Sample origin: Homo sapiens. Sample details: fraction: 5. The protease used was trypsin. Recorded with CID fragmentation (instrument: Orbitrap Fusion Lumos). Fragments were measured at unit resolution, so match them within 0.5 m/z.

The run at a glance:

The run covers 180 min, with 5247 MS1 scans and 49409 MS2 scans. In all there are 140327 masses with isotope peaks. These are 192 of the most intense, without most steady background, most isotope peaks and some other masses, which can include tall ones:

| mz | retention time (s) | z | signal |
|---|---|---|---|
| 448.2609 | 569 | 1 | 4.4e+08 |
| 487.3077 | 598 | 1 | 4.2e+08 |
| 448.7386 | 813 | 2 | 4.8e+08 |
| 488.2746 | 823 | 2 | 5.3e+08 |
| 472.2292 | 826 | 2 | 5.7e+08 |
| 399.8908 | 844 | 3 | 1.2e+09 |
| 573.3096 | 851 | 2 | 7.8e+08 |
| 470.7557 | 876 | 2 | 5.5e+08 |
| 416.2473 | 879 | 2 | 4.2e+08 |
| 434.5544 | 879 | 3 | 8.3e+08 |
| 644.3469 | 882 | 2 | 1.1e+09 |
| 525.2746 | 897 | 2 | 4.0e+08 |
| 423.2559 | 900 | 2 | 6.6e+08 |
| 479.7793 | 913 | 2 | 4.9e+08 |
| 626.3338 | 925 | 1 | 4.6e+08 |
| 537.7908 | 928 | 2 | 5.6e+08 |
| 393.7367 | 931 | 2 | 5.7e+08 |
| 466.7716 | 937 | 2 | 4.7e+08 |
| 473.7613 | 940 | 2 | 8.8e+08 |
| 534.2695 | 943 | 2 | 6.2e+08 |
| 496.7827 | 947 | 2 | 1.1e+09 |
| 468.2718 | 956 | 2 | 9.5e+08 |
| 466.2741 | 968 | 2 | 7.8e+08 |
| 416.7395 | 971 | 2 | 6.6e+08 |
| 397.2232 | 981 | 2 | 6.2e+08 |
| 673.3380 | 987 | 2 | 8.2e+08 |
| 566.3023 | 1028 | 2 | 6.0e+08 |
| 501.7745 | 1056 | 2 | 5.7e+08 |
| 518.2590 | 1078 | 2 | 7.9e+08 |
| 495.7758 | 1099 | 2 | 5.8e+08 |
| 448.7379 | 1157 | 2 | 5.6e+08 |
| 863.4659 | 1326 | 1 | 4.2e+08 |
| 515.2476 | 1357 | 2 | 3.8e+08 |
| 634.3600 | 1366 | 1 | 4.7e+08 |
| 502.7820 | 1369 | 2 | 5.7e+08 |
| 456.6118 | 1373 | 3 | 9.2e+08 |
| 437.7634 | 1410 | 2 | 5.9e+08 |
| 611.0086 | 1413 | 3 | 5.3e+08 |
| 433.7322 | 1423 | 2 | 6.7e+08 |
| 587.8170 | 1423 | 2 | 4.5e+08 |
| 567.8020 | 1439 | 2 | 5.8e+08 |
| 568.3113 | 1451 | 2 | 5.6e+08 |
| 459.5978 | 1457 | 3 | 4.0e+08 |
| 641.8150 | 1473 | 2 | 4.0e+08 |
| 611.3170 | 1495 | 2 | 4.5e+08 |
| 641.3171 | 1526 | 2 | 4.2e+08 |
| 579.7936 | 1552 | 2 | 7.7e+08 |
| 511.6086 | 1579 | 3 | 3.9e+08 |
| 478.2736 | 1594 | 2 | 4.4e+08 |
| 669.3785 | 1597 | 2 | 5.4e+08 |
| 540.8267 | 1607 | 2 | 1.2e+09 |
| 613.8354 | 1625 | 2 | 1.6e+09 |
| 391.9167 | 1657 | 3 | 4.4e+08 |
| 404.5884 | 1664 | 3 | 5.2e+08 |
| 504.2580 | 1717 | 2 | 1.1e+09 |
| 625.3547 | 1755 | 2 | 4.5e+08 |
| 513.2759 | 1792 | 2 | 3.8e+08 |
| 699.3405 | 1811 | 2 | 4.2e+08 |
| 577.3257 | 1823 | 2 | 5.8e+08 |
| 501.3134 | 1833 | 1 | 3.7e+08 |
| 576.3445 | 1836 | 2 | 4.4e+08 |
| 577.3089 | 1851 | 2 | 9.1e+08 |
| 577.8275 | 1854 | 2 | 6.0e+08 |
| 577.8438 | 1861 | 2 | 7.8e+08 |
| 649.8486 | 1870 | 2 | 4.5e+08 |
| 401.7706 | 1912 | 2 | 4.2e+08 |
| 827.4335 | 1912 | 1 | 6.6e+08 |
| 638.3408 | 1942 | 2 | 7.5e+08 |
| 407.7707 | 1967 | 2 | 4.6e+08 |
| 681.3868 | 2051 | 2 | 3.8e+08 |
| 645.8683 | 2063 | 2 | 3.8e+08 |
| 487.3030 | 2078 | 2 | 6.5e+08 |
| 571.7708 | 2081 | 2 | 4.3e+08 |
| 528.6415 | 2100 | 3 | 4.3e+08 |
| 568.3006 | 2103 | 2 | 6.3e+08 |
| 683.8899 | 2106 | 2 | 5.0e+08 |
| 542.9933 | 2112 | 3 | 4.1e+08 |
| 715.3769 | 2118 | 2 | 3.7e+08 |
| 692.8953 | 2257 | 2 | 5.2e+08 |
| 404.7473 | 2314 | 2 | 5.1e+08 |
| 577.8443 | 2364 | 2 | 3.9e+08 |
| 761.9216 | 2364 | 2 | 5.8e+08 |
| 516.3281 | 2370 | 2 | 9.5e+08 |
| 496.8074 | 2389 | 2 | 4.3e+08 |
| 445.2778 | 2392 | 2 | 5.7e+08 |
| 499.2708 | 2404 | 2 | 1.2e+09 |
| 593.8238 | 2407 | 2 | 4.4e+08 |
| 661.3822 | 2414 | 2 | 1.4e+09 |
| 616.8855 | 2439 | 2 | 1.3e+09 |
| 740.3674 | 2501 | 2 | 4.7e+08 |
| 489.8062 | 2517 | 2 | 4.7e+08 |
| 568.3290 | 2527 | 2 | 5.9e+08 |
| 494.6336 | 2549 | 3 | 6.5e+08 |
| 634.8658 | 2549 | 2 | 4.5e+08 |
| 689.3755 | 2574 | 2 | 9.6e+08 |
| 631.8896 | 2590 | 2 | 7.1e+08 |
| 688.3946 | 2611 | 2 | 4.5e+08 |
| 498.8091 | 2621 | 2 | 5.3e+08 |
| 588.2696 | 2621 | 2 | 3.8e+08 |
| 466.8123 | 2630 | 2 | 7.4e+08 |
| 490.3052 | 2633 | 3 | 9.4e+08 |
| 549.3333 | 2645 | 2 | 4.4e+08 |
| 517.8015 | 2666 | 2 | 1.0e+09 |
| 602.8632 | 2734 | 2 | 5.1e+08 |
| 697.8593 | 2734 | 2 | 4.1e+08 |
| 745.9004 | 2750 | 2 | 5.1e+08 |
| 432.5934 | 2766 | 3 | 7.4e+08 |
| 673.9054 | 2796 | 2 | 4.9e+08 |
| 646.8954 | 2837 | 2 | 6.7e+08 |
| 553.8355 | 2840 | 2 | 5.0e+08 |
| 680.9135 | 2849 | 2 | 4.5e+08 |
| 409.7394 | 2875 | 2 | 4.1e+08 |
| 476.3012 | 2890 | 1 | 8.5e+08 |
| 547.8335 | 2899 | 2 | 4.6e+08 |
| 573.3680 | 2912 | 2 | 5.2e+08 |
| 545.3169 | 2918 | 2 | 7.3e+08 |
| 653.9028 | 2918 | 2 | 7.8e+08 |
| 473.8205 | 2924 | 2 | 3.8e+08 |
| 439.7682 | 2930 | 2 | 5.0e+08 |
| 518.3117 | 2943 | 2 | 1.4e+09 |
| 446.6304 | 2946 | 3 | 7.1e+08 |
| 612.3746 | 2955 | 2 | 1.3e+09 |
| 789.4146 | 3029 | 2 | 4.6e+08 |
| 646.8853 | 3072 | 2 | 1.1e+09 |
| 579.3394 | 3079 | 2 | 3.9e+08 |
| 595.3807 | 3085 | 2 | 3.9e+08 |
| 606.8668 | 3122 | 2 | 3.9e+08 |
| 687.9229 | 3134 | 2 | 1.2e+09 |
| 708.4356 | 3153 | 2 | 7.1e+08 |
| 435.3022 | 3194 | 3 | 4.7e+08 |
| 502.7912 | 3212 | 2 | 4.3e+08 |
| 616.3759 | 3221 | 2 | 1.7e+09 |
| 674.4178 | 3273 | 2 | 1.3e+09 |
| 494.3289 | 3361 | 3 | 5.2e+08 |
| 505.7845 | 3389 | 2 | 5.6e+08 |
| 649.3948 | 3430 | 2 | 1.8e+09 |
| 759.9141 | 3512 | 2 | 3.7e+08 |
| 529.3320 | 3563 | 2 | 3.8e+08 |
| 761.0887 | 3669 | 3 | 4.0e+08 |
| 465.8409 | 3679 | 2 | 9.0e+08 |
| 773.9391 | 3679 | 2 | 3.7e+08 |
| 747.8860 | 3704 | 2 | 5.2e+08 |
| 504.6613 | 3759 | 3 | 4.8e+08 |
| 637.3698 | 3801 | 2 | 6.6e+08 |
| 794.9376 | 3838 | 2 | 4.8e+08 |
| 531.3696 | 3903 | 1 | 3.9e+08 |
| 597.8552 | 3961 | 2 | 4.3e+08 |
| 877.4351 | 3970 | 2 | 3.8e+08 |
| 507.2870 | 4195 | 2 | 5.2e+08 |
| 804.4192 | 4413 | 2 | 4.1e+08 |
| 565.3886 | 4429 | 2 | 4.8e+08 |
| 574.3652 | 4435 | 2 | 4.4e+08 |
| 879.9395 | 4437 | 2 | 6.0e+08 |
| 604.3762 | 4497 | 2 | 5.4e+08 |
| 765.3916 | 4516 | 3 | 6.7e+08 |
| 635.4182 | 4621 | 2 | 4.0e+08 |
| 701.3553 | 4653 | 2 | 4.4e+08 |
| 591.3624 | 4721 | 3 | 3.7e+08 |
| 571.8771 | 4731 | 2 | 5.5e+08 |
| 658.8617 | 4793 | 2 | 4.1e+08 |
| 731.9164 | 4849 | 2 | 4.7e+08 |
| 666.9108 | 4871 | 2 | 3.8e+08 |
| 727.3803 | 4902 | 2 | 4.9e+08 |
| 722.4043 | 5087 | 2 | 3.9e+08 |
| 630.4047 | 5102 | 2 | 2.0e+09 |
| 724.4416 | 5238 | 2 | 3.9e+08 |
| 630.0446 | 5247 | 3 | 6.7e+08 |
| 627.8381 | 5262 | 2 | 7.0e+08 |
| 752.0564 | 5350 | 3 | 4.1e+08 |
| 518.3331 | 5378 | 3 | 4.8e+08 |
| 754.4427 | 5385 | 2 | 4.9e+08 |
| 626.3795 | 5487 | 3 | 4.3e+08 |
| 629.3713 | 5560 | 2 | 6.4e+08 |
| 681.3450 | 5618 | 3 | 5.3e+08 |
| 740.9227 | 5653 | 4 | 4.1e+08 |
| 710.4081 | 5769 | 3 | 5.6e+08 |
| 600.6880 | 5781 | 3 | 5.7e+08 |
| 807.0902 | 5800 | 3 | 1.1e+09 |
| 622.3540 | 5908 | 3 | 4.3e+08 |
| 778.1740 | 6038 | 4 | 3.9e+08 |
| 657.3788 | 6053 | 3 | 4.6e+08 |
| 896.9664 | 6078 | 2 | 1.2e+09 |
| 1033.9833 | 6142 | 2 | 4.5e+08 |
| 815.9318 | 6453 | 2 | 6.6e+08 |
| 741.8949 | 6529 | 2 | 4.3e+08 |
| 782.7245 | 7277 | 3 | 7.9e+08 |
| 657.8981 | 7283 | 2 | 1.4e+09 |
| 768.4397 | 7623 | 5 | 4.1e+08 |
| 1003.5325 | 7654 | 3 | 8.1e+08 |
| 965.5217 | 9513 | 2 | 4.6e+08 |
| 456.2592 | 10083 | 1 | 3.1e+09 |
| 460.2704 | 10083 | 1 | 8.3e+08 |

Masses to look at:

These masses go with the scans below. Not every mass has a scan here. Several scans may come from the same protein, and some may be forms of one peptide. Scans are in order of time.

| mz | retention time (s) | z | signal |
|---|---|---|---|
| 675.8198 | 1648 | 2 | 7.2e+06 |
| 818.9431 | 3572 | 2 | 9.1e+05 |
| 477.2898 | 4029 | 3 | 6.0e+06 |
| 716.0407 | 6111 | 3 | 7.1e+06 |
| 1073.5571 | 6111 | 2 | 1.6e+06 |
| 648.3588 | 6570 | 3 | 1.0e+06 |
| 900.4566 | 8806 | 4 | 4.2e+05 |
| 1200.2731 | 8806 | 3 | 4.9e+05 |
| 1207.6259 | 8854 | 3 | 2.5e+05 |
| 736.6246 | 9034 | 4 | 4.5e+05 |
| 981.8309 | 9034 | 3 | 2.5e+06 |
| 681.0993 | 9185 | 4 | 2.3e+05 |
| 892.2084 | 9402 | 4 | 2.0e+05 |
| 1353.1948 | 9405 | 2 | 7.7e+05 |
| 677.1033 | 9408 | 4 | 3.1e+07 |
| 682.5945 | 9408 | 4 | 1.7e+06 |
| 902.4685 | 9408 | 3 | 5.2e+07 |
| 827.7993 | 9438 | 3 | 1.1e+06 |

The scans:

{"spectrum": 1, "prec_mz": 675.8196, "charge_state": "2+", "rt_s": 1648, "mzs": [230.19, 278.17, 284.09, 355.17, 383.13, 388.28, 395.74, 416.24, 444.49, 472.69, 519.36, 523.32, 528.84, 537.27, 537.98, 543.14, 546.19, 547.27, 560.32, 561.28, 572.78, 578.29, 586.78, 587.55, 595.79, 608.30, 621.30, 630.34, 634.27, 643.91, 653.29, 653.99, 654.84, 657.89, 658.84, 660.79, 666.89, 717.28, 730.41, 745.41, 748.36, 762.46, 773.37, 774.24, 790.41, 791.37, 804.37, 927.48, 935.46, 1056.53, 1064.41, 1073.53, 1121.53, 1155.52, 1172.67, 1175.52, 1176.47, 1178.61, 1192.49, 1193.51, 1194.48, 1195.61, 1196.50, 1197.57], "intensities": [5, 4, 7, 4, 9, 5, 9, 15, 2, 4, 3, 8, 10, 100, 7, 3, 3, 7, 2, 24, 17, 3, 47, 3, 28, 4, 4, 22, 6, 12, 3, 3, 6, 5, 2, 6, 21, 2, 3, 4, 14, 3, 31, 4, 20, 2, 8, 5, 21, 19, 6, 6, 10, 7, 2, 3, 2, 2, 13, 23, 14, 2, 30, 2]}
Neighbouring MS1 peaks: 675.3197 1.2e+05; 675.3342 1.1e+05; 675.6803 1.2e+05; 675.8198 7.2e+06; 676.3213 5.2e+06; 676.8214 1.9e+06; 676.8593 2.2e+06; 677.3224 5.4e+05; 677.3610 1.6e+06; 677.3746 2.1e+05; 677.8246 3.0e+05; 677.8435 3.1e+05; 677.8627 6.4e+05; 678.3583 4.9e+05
Potential peptides:
- [+229.1629]-GEMSRPGEVC[+57.0215] - secure
Protein: Prosaposin (PSAP, P07602)
Matched peaks:
* 537.27 = b8^2
* 586.78 = b9^2
* 773.37 = b5-NH3
* 561.28 = y5
* 935.46 = y8
* 666.89 = parent-H2O^2
* 790.41 = b5
* 1056.53 = b8-NH3
* 416.24 = b2
* 395.74 = b5^2
* 804.37 = y7
* 1155.52 = b9-NH3
* 547.27 = b3
* 1073.53 = b8
* 634.27 = b4
* 1064.41 = y9
* 927.48 = b7-NH3
* 388.28 = a2
* 774.24 = b5-NH3 M+1
* 278.17 = y2
* 543.14 = y5-H2O
* 762.46 = a5
* 519.36 = a3
* 717.28 = y6
* 791.37 = b5 M+1
* 1172.67 = b9

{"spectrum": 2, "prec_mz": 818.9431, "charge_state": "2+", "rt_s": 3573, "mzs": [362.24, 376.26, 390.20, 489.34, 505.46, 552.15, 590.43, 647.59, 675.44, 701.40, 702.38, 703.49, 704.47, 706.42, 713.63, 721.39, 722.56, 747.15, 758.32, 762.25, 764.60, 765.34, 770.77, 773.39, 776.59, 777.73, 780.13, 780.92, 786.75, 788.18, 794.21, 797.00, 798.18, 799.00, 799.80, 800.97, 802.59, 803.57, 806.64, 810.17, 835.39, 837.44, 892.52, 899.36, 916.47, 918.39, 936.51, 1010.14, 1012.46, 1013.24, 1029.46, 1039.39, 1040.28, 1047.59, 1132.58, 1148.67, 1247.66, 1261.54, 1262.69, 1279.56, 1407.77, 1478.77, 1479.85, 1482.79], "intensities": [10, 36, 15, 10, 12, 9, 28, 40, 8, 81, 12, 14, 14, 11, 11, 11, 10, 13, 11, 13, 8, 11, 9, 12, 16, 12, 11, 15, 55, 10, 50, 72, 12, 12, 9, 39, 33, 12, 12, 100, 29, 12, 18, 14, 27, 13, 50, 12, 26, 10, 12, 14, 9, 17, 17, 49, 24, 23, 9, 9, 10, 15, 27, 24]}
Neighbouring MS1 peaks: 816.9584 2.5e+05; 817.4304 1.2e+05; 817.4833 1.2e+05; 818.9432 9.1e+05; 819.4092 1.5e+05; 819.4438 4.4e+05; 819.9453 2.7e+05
Potential peptides:
- [+229.1629]-C[+57.0215]VTMNTPVEK[+229.1629] - secure
Protein: Leucine-rich PPR motif-containing protein, mitochondrial (LRPPRC, P42704)
Matched peaks:
* 810.17 = parent-H2O^2
* 701.40 = y4
* 936.51 = b6
* 1148.67 = y8
* 376.26 = y1
* 802.59 = y5
* 835.39 = b5
* 590.43 = b3
* 916.47 = y6
* 1247.66 = y9
* 1261.54 = b9
* 1132.58 = b8
* 1047.59 = y7
* 390.20 = b1
* 918.39 = b6-H2O
* 803.57 = y5 M+1
* 505.46 = y2
* 702.38 = y4 M+1
* 721.39 = b4
* 362.24 = a1
* 489.34 = b2
* 1262.69 = b9 M+1

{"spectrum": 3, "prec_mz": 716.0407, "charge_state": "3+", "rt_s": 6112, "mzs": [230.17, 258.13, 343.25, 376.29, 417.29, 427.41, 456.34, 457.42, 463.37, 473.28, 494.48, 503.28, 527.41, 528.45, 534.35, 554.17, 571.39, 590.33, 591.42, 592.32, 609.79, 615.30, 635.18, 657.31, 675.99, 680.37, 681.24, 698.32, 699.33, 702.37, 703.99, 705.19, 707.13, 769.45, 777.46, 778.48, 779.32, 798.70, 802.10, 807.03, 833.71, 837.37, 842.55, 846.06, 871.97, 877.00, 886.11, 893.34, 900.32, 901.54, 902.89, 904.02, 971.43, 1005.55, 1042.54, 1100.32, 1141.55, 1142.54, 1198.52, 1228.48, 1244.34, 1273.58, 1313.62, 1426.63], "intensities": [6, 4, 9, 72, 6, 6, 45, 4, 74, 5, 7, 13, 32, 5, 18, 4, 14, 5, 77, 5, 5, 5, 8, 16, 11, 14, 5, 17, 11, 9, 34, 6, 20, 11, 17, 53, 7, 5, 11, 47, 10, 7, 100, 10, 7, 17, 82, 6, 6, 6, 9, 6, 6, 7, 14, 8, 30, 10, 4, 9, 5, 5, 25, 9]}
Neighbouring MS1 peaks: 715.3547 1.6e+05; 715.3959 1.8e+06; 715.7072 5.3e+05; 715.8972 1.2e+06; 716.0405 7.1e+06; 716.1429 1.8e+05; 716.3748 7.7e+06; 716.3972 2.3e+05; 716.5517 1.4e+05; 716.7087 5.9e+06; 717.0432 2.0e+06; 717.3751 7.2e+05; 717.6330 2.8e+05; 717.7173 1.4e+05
Potential peptides:
- [+229.1629]-LIASYC[+47.9847]NVGDIEGASK[+229.1629] - probable
Protein: Leucine-rich PPR motif-containing protein, mitochondrial (LRPPRC, P42704)
Matched peaks:
* 842.55 = b14^2
* 886.11 = b15^2
* 591.42 = y4
* 463.37 = y2
* 376.29 = y1
* 778.48 = b12^2
* 807.03 = b13^2
* 456.34 = b2
* 527.41 = b3
* 1141.55 = b8
* 1313.62 = b10
* 534.35 = y3
* 777.46 = b5
* 877.00 = b15-H2O^2
* 657.31 = b10^2
* 1042.54 = b7
* 571.39 = b8^2
* 503.28 = y8^2
* 769.45 = b12-H2O^2
* 846.06 = y14^2
* 1142.54 = b8 M+1
* 702.37 = y5-H2O
* 1426.63 = b11
* 902.89 = y15^2
* 343.25 = b1
* 1005.55 = y8
* 417.29 = y6^2
* 528.45 = b3 M+1
* 592.32 = y4 M+1
* 609.79 = y10^2
* 1198.52 = b9
* 457.42 = b2 M+1

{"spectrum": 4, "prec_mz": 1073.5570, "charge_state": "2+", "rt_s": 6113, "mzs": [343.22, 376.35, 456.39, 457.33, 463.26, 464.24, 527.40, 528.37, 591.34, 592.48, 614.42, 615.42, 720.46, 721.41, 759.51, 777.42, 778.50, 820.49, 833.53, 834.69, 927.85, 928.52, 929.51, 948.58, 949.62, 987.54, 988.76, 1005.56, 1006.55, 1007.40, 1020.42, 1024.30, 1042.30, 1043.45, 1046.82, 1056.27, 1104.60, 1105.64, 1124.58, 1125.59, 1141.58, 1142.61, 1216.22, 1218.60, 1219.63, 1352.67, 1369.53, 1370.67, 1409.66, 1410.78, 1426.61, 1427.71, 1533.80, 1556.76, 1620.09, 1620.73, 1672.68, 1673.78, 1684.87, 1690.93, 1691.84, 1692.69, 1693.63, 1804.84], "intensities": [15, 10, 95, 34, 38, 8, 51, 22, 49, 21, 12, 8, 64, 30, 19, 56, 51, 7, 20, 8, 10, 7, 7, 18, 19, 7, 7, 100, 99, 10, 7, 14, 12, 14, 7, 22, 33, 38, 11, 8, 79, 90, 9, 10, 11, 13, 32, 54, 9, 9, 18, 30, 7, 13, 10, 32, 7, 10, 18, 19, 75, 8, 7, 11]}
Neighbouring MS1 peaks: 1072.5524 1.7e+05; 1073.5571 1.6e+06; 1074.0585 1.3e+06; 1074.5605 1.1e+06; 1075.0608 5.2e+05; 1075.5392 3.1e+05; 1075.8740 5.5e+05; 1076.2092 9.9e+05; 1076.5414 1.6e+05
Same neutral mass as scan 3, at another charge and at about the same time. The peaks in common include that scan's b3, b5, b8, b11, y1, y2, y4 and y8.
Potential peptides:
- [+229.1629]-LIASYC[+47.9847]NVGDIEGASK[+229.1629] - probable
Protein: Leucine-rich PPR motif-containing protein, mitochondrial (LRPPRC, P42704)
Matched peaks:
* 1005.56 = y8
* 456.39 = b2
* 1141.58 = b8
* 720.46 = y5
* 777.42 = b5
* 527.40 = b3
* 591.34 = y4
* 463.26 = y2
* 457.33 = b2 M+1
* 1104.60 = y9
* 1369.53 = y11
* 721.41 = y5 M+1
* 528.37 = b3 M+1
* 592.48 = y4 M+1
* 833.53 = y6
* 759.51 = b5-H2O
* 1690.93 = y14
* 948.58 = y7
* 1426.61 = b11
* 343.22 = b1
* 1352.67 = y11-NH3
* 614.42 = b4
* 1124.58 = b8-NH3
* 1218.60 = y10
* 376.35 = y1
* 1673.78 = y14-NH3
* 1409.66 = b11-NH3
* 1410.78 = b11-NH3 M+1
* 1125.59 = b8-NH3 M+1
* 834.69 = y6 M+1
* 464.24 = y2 M+1
* 987.54 = y8-H2O
* 928.52 = b6
* 1672.68 = y14-H2O

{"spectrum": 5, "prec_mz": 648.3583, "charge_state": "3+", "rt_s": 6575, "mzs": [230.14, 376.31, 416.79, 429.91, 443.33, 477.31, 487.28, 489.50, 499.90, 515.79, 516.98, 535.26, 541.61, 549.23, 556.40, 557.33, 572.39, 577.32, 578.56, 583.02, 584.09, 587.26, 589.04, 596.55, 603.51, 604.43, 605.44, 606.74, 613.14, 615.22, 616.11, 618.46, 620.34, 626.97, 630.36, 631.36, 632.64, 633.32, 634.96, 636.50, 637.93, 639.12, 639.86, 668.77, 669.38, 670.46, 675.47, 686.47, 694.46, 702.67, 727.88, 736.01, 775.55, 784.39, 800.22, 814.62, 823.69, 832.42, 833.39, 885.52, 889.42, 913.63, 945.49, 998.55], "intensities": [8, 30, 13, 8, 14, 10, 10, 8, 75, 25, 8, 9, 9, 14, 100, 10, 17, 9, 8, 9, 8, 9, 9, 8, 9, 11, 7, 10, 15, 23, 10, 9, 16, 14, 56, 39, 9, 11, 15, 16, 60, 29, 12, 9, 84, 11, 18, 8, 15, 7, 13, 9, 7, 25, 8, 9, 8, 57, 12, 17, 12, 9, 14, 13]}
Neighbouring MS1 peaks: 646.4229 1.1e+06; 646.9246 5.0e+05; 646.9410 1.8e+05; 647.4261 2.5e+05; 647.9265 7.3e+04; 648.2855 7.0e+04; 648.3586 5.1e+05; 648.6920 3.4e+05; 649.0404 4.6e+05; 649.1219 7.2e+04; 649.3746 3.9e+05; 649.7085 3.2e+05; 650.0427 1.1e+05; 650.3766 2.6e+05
Potential peptides:
- [+229.1629]-M[+15.9949]ANIPLLLYPQDGPR - secure
Protein: Prosaposin (PSAP, P07602)
Matched peaks:
* 556.40 = b8^2
* 669.38 = y6
* 499.90 = b7^2
* 637.93 = b9^2
* 832.42 = y7
* 675.47 = b4
* 572.39 = y5
* 885.52 = b6
* 634.96 = y11^2
* 945.49 = y8
* 998.55 = b7
* 416.79 = y7^2
* 833.39 = y7 M+1
* 670.46 = y6 M+1
* 686.47 = b10^2

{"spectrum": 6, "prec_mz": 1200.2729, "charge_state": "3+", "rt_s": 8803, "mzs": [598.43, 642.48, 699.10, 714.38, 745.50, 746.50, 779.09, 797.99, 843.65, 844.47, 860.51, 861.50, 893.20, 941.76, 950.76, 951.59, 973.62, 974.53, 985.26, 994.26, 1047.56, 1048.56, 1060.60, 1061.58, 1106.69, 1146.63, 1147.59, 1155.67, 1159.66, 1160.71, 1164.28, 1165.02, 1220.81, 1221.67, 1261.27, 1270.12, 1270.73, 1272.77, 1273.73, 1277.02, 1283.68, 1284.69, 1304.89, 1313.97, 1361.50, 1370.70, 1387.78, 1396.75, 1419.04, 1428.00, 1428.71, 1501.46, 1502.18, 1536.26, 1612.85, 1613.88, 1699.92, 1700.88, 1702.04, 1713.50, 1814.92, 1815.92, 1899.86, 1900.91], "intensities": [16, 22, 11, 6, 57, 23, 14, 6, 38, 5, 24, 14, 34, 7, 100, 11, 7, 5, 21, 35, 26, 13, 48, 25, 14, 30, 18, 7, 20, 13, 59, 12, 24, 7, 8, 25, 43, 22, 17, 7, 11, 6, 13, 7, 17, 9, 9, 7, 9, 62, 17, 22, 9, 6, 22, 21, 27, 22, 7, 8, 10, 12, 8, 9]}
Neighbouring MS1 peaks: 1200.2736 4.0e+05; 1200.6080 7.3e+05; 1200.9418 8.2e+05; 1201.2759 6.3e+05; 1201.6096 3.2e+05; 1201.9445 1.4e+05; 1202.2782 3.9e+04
Potential peptides:
- [+229.1629]-LGEGQFGEVHLC[+57.0215]EVDSPQDLVSLDFPLNVR - secure
Protein: Epithelial discoidin domain-containing receptor 1 (DDR1, Q08345)
Matched peaks:
* 950.76 = b15^2
* 1428.00 = b24^2
* 1164.28 = b19^2
* 745.50 = y6
* 1060.60 = y9
* 843.65 = b13^2
* 994.26 = b16^2
* 893.20 = b14^2
* 1146.63 = b9
* 1699.92 = y15
* 1047.56 = b8
* 1061.58 = y9 M+1
* 1270.12 = b21^2
* 1220.81 = b20^2
* 860.51 = y7
* 746.50 = y6 M+1
* 1612.85 = y14
* 1501.46 = b25^2
* 1272.77 = y11
* 642.48 = b10^2
* 1700.88 = y15 M+1
* 1613.88 = y14 M+1
* 1159.66 = y10
* 1147.59 = b9 M+1
* 1273.73 = y11 M+1
* 598.43 = y5
* 779.09 = b12^2
* 1106.69 = b18^2
* 1304.89 = b22-H2O^2
* 1048.56 = b8 M+1
* 1160.71 = y10 M+1
* 1815.92 = y16 M+1
* 699.10 = b11^2
* 1283.68 = b10
* 1814.92 = y16
* 1900.91 = b15 M+1
* 1387.78 = y12
* 1899.86 = b15
* 1261.27 = b21-H2O^2
* 973.62 = y8
* 1313.97 = b22^2
* 1396.75 = b11
* 1277.02 = y22^2
* 1284.69 = b10 M+1
* 714.38 = b5
* 974.53 = y8 M+1

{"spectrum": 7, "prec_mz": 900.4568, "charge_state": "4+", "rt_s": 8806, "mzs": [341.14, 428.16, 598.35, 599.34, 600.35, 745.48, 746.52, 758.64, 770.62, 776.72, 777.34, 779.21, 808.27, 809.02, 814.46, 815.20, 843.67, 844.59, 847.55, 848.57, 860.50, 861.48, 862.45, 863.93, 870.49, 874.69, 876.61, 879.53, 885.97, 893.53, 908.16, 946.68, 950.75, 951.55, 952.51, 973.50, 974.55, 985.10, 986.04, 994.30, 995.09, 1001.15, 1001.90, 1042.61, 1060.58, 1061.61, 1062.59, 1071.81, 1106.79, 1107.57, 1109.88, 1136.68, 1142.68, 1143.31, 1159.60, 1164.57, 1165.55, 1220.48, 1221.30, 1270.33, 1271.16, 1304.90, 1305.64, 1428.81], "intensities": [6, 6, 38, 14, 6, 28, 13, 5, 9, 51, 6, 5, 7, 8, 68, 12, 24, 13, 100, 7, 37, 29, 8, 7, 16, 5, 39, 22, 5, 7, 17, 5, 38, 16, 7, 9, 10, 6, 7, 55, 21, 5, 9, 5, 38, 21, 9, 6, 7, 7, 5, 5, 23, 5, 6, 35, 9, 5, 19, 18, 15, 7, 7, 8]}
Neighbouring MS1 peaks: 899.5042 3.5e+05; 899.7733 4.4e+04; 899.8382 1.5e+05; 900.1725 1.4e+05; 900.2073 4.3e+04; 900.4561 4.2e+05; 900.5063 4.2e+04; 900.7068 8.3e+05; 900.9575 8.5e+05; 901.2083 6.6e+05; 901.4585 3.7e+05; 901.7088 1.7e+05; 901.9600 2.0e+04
Same neutral mass as scan 6, in a different charge state and at about the same time. The peaks in common include that scan's b18^2, b21^2, y5, y6, y7, y8, y9 and y10.
Potential peptides:
- [+229.1629]-LGEGQFGEVHLC[+57.0215]EVDSPQDLVSLDFPLNVR - probable
Protein: Epithelial discoidin domain-containing receptor 1 (DDR1, Q08345)
Matched peaks:
* 994.30 = b16^2
* 598.35 = y5
* 1060.58 = y9
* 950.75 = b15^2
* 860.50 = y7
* 745.48 = y6
* 843.67 = b13^2
* 1142.68 = y10-NH3
* 1061.61 = y9 M+1
* 1270.33 = b21^2
* 908.16 = y16^2
* 599.34 = y5 M+1
* 746.52 = y6 M+1
* 973.50 = y8
* 1106.79 = b18^2
* 1159.60 = y10
* 985.10 = b16-H2O^2
* 758.64 = y13^2

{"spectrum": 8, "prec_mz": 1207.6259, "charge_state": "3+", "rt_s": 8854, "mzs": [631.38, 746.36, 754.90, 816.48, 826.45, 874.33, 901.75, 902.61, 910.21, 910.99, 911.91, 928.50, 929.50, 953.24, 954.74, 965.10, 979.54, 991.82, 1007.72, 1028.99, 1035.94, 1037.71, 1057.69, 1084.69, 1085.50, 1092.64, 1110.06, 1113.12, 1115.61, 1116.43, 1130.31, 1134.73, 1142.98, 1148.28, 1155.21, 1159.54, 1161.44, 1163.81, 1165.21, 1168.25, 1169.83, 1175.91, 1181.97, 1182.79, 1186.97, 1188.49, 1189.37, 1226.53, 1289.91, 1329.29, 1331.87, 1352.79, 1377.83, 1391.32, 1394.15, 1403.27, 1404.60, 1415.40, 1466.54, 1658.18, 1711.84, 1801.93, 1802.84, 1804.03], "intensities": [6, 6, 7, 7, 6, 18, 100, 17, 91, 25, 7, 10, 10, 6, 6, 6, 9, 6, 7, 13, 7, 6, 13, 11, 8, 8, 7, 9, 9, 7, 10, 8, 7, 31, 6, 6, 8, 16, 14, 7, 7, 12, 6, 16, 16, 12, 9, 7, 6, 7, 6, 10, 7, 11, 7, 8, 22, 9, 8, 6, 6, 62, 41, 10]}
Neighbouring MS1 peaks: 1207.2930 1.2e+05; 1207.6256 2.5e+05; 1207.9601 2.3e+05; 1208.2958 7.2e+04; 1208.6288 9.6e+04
Potential peptides: no peptide assigned

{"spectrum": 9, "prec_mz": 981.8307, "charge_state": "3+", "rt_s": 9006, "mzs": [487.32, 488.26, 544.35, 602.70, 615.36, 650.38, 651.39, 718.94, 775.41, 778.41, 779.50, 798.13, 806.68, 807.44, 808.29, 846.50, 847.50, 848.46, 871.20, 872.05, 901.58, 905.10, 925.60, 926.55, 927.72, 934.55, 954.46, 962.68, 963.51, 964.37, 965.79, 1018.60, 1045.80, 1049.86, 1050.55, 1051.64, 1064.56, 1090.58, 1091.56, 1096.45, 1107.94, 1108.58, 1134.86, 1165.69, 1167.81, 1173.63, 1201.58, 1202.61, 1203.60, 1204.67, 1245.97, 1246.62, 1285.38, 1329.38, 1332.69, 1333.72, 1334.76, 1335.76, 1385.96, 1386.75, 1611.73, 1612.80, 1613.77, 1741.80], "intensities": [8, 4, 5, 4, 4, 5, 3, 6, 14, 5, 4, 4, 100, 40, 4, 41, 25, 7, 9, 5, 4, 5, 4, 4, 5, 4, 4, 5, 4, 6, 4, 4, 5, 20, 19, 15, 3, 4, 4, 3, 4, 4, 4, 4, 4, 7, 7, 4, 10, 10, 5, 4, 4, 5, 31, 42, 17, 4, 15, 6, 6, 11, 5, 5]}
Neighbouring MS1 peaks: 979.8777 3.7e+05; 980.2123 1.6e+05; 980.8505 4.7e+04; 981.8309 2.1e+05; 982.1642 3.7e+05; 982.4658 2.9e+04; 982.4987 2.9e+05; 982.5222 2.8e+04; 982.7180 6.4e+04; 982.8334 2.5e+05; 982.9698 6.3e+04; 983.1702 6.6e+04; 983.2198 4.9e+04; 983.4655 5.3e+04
Potential peptides:
- [+229.1629]-YAGEPVPFIEPPESFEFYAQQLR - probable
Protein: Leucine-rich PPR motif-containing protein, mitochondrial (LRPPRC, P42704)
Matched peaks:
* 806.68 = y13^2
* 846.50 = b6
* 1332.69 = b10
* 847.50 = b6 M+1
* 1049.86 = y17^2
* 1203.60 = b9
* 871.20 = y14^2
* 1201.58 = y9
* 1611.73 = y13
* 778.41 = y6
* 650.38 = b4
* 544.35 = y4
* 1090.58 = b8
* 1202.61 = y9 M+1
* 615.36 = y5

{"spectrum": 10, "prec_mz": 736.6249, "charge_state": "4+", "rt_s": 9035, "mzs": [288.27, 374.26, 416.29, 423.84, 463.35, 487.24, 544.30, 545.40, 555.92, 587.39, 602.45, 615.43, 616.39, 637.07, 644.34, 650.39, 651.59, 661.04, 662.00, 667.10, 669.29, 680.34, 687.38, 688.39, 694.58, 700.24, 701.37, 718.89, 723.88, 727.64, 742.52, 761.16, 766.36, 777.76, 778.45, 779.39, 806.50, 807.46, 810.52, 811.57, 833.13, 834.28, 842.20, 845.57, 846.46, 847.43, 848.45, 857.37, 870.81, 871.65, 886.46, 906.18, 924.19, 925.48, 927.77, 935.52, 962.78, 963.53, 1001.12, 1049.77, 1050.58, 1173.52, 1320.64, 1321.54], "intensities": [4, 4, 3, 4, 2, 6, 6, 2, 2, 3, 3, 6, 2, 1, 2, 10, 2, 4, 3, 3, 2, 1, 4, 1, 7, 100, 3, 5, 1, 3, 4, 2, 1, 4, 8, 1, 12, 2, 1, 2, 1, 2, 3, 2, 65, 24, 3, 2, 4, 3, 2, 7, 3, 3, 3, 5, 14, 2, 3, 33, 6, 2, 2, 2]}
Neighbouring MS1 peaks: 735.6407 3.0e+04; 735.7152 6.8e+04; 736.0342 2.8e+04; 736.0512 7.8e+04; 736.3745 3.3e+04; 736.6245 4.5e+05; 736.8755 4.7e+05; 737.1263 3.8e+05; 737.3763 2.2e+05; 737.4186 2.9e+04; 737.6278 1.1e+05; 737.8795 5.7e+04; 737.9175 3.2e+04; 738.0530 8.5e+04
The same neutral mass as scan 9, in a different charge state and at about the same time. Recurring here: that scan's b4, b6, y4, y5, y6, y13^2 and y17^2.
Potential peptides:
- [+229.1629]-YAGEPVPFIEPPESFEFYAQQLR - secure
Protein: Leucine-rich PPR motif-containing protein, mitochondrial (LRPPRC, P42704)
Matched peaks:
* 700.24 = y11-H2O^2
* 846.46 = b6
* 1049.77 = y17^2
* 847.43 = b6 M+1
* 806.50 = y13^2
* 650.39 = b4
* 778.45 = y6
* 615.43 = y5
* 544.30 = y4
* 288.27 = y2
* 416.29 = y3
* 925.48 = y7
* 545.40 = y4 M+1
* 616.39 = y5 M+1
* 779.39 = y6 M+1

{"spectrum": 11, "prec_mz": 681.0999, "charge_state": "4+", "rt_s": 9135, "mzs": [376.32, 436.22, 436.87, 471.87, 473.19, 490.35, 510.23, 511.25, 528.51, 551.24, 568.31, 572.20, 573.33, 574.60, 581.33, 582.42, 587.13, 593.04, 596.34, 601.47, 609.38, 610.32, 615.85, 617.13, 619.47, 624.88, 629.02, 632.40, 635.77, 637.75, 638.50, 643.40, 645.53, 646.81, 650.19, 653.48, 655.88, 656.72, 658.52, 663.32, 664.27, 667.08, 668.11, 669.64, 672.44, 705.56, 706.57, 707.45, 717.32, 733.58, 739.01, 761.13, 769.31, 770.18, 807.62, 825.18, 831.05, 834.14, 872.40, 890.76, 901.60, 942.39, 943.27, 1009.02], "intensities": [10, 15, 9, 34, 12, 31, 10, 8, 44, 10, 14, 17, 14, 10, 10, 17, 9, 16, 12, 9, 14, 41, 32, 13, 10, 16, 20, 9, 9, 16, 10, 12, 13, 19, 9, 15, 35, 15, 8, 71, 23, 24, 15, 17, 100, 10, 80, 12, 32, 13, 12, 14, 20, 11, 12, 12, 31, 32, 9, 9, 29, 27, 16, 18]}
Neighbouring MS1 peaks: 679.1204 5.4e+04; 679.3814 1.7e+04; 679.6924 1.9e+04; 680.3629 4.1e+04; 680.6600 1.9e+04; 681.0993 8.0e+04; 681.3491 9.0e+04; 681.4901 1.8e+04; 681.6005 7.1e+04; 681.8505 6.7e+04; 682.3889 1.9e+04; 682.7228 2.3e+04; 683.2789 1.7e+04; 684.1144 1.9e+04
Potential peptides:
- [+229.1629]-NNNIDAAIENIENM[+15.9949]LTSENK[+229.1629] - secure
Protein: Leucine-rich PPR motif-containing protein, mitochondrial (LRPPRC, P42704)
Matched peaks:
* 706.57 = b11^2 or y4
* 655.88 = y9^2
* 834.14 = y12^2
* 490.35 = y2
* 901.60 = b14^2
* 942.39 = b7
* 769.31 = y11^2
* 572.20 = b3
* 943.27 = b7 M+1
* 807.62 = y5
* 619.47 = y3
* 376.32 = y1
* 890.76 = y13^2

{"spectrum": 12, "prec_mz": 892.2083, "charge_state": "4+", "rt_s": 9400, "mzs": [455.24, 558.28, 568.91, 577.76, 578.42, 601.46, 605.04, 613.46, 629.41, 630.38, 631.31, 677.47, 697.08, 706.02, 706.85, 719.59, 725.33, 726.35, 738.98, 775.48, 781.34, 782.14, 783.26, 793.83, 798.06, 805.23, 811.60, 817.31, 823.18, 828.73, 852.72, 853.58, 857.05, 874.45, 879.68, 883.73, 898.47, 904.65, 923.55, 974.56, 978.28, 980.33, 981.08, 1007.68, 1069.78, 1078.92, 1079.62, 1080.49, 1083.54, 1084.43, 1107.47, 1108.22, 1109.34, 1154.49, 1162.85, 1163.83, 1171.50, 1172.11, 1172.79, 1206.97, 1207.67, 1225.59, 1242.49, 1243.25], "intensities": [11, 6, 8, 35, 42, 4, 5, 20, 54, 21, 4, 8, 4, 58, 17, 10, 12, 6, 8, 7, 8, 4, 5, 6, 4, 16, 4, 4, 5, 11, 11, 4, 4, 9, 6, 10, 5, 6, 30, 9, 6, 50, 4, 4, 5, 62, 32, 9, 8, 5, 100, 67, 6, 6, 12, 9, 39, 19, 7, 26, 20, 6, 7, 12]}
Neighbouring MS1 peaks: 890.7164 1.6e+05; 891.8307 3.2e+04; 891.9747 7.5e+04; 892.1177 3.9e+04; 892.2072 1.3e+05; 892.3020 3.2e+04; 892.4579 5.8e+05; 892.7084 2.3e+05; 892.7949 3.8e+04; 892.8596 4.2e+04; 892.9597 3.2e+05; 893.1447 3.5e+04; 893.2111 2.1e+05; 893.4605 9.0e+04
Potential peptides:
- [+229.1629]-AAEGAPGDGQAAQGPTISYPMLLHVAAQIASGMR - probable
Protein: Epithelial discoidin domain-containing receptor 1 (DDR1, Q08345)
Matched peaks:
* 1107.47 = y21^2
* 1078.92 = y20^2
* 706.02 = b14^2
* 629.41 = b5
* 1171.50 = y22^2
* 577.76 = b11^2
* 1206.97 = y23^2
* 630.38 = b5 M+1
* 1207.67 = b12-H2O
* 613.46 = b12^2
* 828.73 = y24^3
* 852.72 = b17-H2O^2
* 719.59 = y20^3
* 781.34 = y22^3
* 1083.54 = b10
* 1225.59 = b12
* 1154.49 = b11
* 558.28 = b4
* 1084.43 = b10 M+1
* 898.47 = b8

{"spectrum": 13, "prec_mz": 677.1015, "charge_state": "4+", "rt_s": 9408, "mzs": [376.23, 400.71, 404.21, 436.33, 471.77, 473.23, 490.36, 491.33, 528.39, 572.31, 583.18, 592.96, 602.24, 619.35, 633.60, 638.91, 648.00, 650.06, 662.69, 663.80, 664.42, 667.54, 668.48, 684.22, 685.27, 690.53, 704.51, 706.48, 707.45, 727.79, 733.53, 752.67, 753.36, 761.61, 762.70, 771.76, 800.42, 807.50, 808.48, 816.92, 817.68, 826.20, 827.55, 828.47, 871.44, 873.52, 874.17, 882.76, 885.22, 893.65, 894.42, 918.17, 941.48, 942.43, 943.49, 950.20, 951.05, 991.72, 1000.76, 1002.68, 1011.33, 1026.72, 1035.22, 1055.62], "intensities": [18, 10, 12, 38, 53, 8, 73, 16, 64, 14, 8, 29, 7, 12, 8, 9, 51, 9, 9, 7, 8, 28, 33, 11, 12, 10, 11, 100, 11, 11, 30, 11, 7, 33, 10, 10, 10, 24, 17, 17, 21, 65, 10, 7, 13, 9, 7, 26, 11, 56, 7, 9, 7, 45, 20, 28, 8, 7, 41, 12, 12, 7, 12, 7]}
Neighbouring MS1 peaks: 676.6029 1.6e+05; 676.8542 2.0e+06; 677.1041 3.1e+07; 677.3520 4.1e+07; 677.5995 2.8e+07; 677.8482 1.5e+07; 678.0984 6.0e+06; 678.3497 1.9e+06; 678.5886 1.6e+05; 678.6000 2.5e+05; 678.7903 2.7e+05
Against scan 11, the neutral mass is about 15.99 Da lighter. The peaks in common include scan 11's b3, b7, y1, y2, y3 and y5. Shifted by that mass, divided by the ion's charge: that scan's b14^2 to 893.65, y9^2 to 648.00, y11^2 to 761.61, y12^2 to 826.20, y13^2 to 882.76.
Potential peptides:
- [+229.1629]-NNNIDAAIENIENMLTSENK[+229.1629] - secure
Protein: Leucine-rich PPR motif-containing protein, mitochondrial (LRPPRC, P42704)
Matched peaks:
* 706.48 = y4 or b11^2
* 490.36 = y2
* 826.20 = y12^2
* 893.65 = b14^2
* 648.00 = y9^2
* 942.43 = b7
* 1000.76 = b16^2
* 761.61 = y11^2
* 950.20 = b15^2
* 882.76 = y13^2
* 807.50 = y5
* 943.49 = b7 M+1
* 376.23 = y1
* 491.33 = y2 M+1
* 572.31 = b3
* 871.44 = b6
* 1011.33 = y16^2
* 1035.22 = b17-H2O^2
* 619.35 = y3
* 404.21 = y5^2
* 704.51 = y10^2
* 800.42 = b5
* 650.06 = b10^2
* 918.17 = y14^2
* 473.23 = y2-NH3
* 1055.62 = b8
* 991.72 = b16-H2O^2

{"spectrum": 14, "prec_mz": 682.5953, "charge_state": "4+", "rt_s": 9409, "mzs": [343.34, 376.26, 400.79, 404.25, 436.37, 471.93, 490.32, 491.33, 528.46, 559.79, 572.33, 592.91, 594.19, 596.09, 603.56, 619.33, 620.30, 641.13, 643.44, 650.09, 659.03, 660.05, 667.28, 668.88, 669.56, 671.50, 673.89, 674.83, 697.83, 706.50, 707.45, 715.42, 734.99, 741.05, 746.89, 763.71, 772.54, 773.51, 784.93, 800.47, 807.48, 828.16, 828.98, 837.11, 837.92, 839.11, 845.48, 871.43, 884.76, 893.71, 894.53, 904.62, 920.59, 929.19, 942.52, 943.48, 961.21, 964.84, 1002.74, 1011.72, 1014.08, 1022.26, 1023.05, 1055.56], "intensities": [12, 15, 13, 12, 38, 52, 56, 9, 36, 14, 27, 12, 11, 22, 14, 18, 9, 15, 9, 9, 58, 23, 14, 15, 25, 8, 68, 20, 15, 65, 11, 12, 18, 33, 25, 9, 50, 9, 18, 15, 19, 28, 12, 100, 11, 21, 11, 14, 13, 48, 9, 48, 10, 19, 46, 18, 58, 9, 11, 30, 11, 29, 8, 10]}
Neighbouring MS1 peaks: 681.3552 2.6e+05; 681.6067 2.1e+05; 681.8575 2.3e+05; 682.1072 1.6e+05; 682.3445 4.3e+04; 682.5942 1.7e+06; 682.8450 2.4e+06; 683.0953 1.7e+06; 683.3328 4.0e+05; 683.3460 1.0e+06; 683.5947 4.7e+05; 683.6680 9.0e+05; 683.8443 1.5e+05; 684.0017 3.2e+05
Potential peptides: no peptide assigned

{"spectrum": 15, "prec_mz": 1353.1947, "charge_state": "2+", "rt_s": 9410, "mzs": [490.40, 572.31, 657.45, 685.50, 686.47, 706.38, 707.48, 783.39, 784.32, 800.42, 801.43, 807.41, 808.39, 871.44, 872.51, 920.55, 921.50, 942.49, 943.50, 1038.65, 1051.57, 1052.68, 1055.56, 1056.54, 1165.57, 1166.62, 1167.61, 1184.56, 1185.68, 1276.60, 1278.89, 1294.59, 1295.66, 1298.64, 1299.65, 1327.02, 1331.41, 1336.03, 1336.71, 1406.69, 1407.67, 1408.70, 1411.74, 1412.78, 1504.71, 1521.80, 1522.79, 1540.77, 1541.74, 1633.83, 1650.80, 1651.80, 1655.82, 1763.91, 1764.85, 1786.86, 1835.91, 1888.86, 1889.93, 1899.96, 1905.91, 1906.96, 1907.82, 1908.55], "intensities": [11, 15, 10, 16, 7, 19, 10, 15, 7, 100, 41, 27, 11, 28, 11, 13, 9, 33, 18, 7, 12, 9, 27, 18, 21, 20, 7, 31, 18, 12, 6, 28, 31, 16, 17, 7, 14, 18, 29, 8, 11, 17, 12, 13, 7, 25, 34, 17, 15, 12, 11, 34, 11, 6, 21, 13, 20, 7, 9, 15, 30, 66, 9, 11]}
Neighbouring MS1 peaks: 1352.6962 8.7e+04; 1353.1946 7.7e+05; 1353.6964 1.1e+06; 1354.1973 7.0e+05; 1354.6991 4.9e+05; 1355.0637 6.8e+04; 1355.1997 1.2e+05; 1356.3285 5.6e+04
The same neutral mass as scan 13, in a different charge state and at about the same time. The peaks in common include that scan's b3, b5, b6, b7, b8, y2 and y5.
Potential peptides:
- [+229.1629]-NNNIDAAIENIENMLTSENK[+229.1629] - secure
Protein: Leucine-rich PPR motif-containing protein, mitochondrial (LRPPRC, P42704)
Matched peaks:
* 800.42 = b5
* 801.43 = b5 M+1
* 1522.79 = b12-H2O
* 942.49 = b7
* 1184.56 = b9
* 1905.91 = y15
* 871.44 = b6
* 1294.59 = y9
* 807.41 = y5
* 1055.56 = b8
* 1521.80 = y11
* 1165.57 = y8
* 706.38 = y4
* 943.50 = b7 M+1
* 1056.54 = b8 M+1
* 1185.68 = b9 M+1
* 1540.77 = b12
* 1298.64 = b10
* 685.50 = b4
* 783.39 = b5-NH3
* 1541.74 = b12 M+1
* 572.31 = b3
* 920.55 = y6
* 1412.78 = b11 M+1
* 1633.83 = y12-NH3
* 1276.60 = y9-H2O
* 1411.74 = b11
* 1051.57 = y7
* 1650.80 = y12
* 872.51 = b6 M+1
* 808.39 = y5 M+1
* 490.40 = y2
* 1407.67 = y10
* 707.48 = y4 M+1
* 657.45 = a4
* 1052.68 = y7 M+1
* 921.50 = y6 M+1
* 1889.93 = y15-NH3 M+1
* 1504.71 = y11-NH3
* 1038.65 = b8-NH3
* 1888.86 = y15-NH3
* 784.32 = b5-NH3 M+1
* 686.47 = b4 M+1
* 1763.91 = y13

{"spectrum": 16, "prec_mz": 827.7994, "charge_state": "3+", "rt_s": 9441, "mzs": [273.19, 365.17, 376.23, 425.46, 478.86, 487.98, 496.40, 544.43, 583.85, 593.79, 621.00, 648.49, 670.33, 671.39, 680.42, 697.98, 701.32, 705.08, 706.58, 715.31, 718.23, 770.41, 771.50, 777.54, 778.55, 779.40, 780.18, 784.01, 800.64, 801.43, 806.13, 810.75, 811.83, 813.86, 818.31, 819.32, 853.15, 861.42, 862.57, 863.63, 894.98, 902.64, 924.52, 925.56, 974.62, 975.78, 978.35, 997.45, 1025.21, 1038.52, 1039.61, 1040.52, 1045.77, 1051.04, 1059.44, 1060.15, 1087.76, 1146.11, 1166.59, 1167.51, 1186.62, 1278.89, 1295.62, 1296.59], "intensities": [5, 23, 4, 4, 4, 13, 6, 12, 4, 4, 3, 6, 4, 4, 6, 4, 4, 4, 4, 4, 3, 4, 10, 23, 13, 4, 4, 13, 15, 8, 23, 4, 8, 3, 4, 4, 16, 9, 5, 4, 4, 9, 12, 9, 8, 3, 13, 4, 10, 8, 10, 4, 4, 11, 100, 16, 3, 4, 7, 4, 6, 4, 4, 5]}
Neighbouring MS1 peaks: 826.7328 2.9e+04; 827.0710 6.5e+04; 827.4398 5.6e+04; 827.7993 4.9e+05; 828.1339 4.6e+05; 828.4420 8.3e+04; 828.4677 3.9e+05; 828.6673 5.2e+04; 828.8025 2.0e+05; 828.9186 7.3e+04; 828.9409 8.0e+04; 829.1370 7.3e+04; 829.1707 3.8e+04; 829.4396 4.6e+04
Potential peptides: unassigned

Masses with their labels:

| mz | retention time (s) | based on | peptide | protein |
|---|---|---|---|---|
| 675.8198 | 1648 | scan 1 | [+229.1629]-GEMSRPGEVC[+57.0215] | PSAP |
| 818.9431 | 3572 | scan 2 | [+229.1629]-C[+57.0215]VTMNTPVEK[+229.1629] | LRPPRC |
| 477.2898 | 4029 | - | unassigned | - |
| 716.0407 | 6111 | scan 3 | [+229.1629]-LIASYC[+47.9847]NVGDIEGASK[+229.1629] | LRPPRC |
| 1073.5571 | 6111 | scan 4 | [+229.1629]-LIASYC[+47.9847]NVGDIEGASK[+229.1629] | LRPPRC |
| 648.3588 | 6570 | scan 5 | [+229.1629]-M[+15.9949]ANIPLLLYPQDGPR | PSAP |
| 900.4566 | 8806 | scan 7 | [+229.1629]-LGEGQFGEVHLC[+57.0215]EVDSPQDLVSLDFPLNVR | DDR1 |
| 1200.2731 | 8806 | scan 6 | [+229.1629]-LGEGQFGEVHLC[+57.0215]EVDSPQDLVSLDFPLNVR | DDR1 |
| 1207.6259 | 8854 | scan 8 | unassigned | - |
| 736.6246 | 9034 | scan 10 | [+229.1629]-YAGEPVPFIEPPESFEFYAQQLR | LRPPRC |
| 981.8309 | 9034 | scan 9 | [+229.1629]-YAGEPVPFIEPPESFEFYAQQLR | LRPPRC |
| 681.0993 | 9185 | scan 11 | [+229.1629]-NNNIDAAIENIENM[+15.9949]LTSENK[+229.1629] | LRPPRC |
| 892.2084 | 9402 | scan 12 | [+229.1629]-AAEGAPGDGQAAQGPTISYPMLLHVAAQIASGMR | DDR1 |
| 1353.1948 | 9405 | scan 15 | [+229.1629]-NNNIDAAIENIENMLTSENK[+229.1629] | LRPPRC |
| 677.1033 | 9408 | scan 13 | [+229.1629]-NNNIDAAIENIENMLTSENK[+229.1629] | LRPPRC |
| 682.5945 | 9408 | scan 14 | unassigned | - |
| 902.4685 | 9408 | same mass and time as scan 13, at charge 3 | [+229.1629]-NNNIDAAIENIENMLTSENK[+229.1629] | LRPPRC |
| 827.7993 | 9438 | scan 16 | unassigned | - |

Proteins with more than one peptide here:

- Scans 1 and 5: 2 peptides of Prosaposin (PSAP, P07602). These scans cover residues 123-132 and 172-186 of its 524 residues.
- Scans 2, 3, 4, 9, 10, 11, 13 and 15: 4 peptides of Leucine-rich PPR motif-containing protein, mitochondrial (LRPPRC, P42704). These scans cover residues 203-218, 380-389, 1190-1209 and 1365-1387 of its 1394 residues.
- Scans 6, 7 and 12: 2 peptides of Epithelial discoidin domain-containing receptor 1 (DDR1, Q08345). These scans cover residues 616-645 and 722-755 of its 913 residues.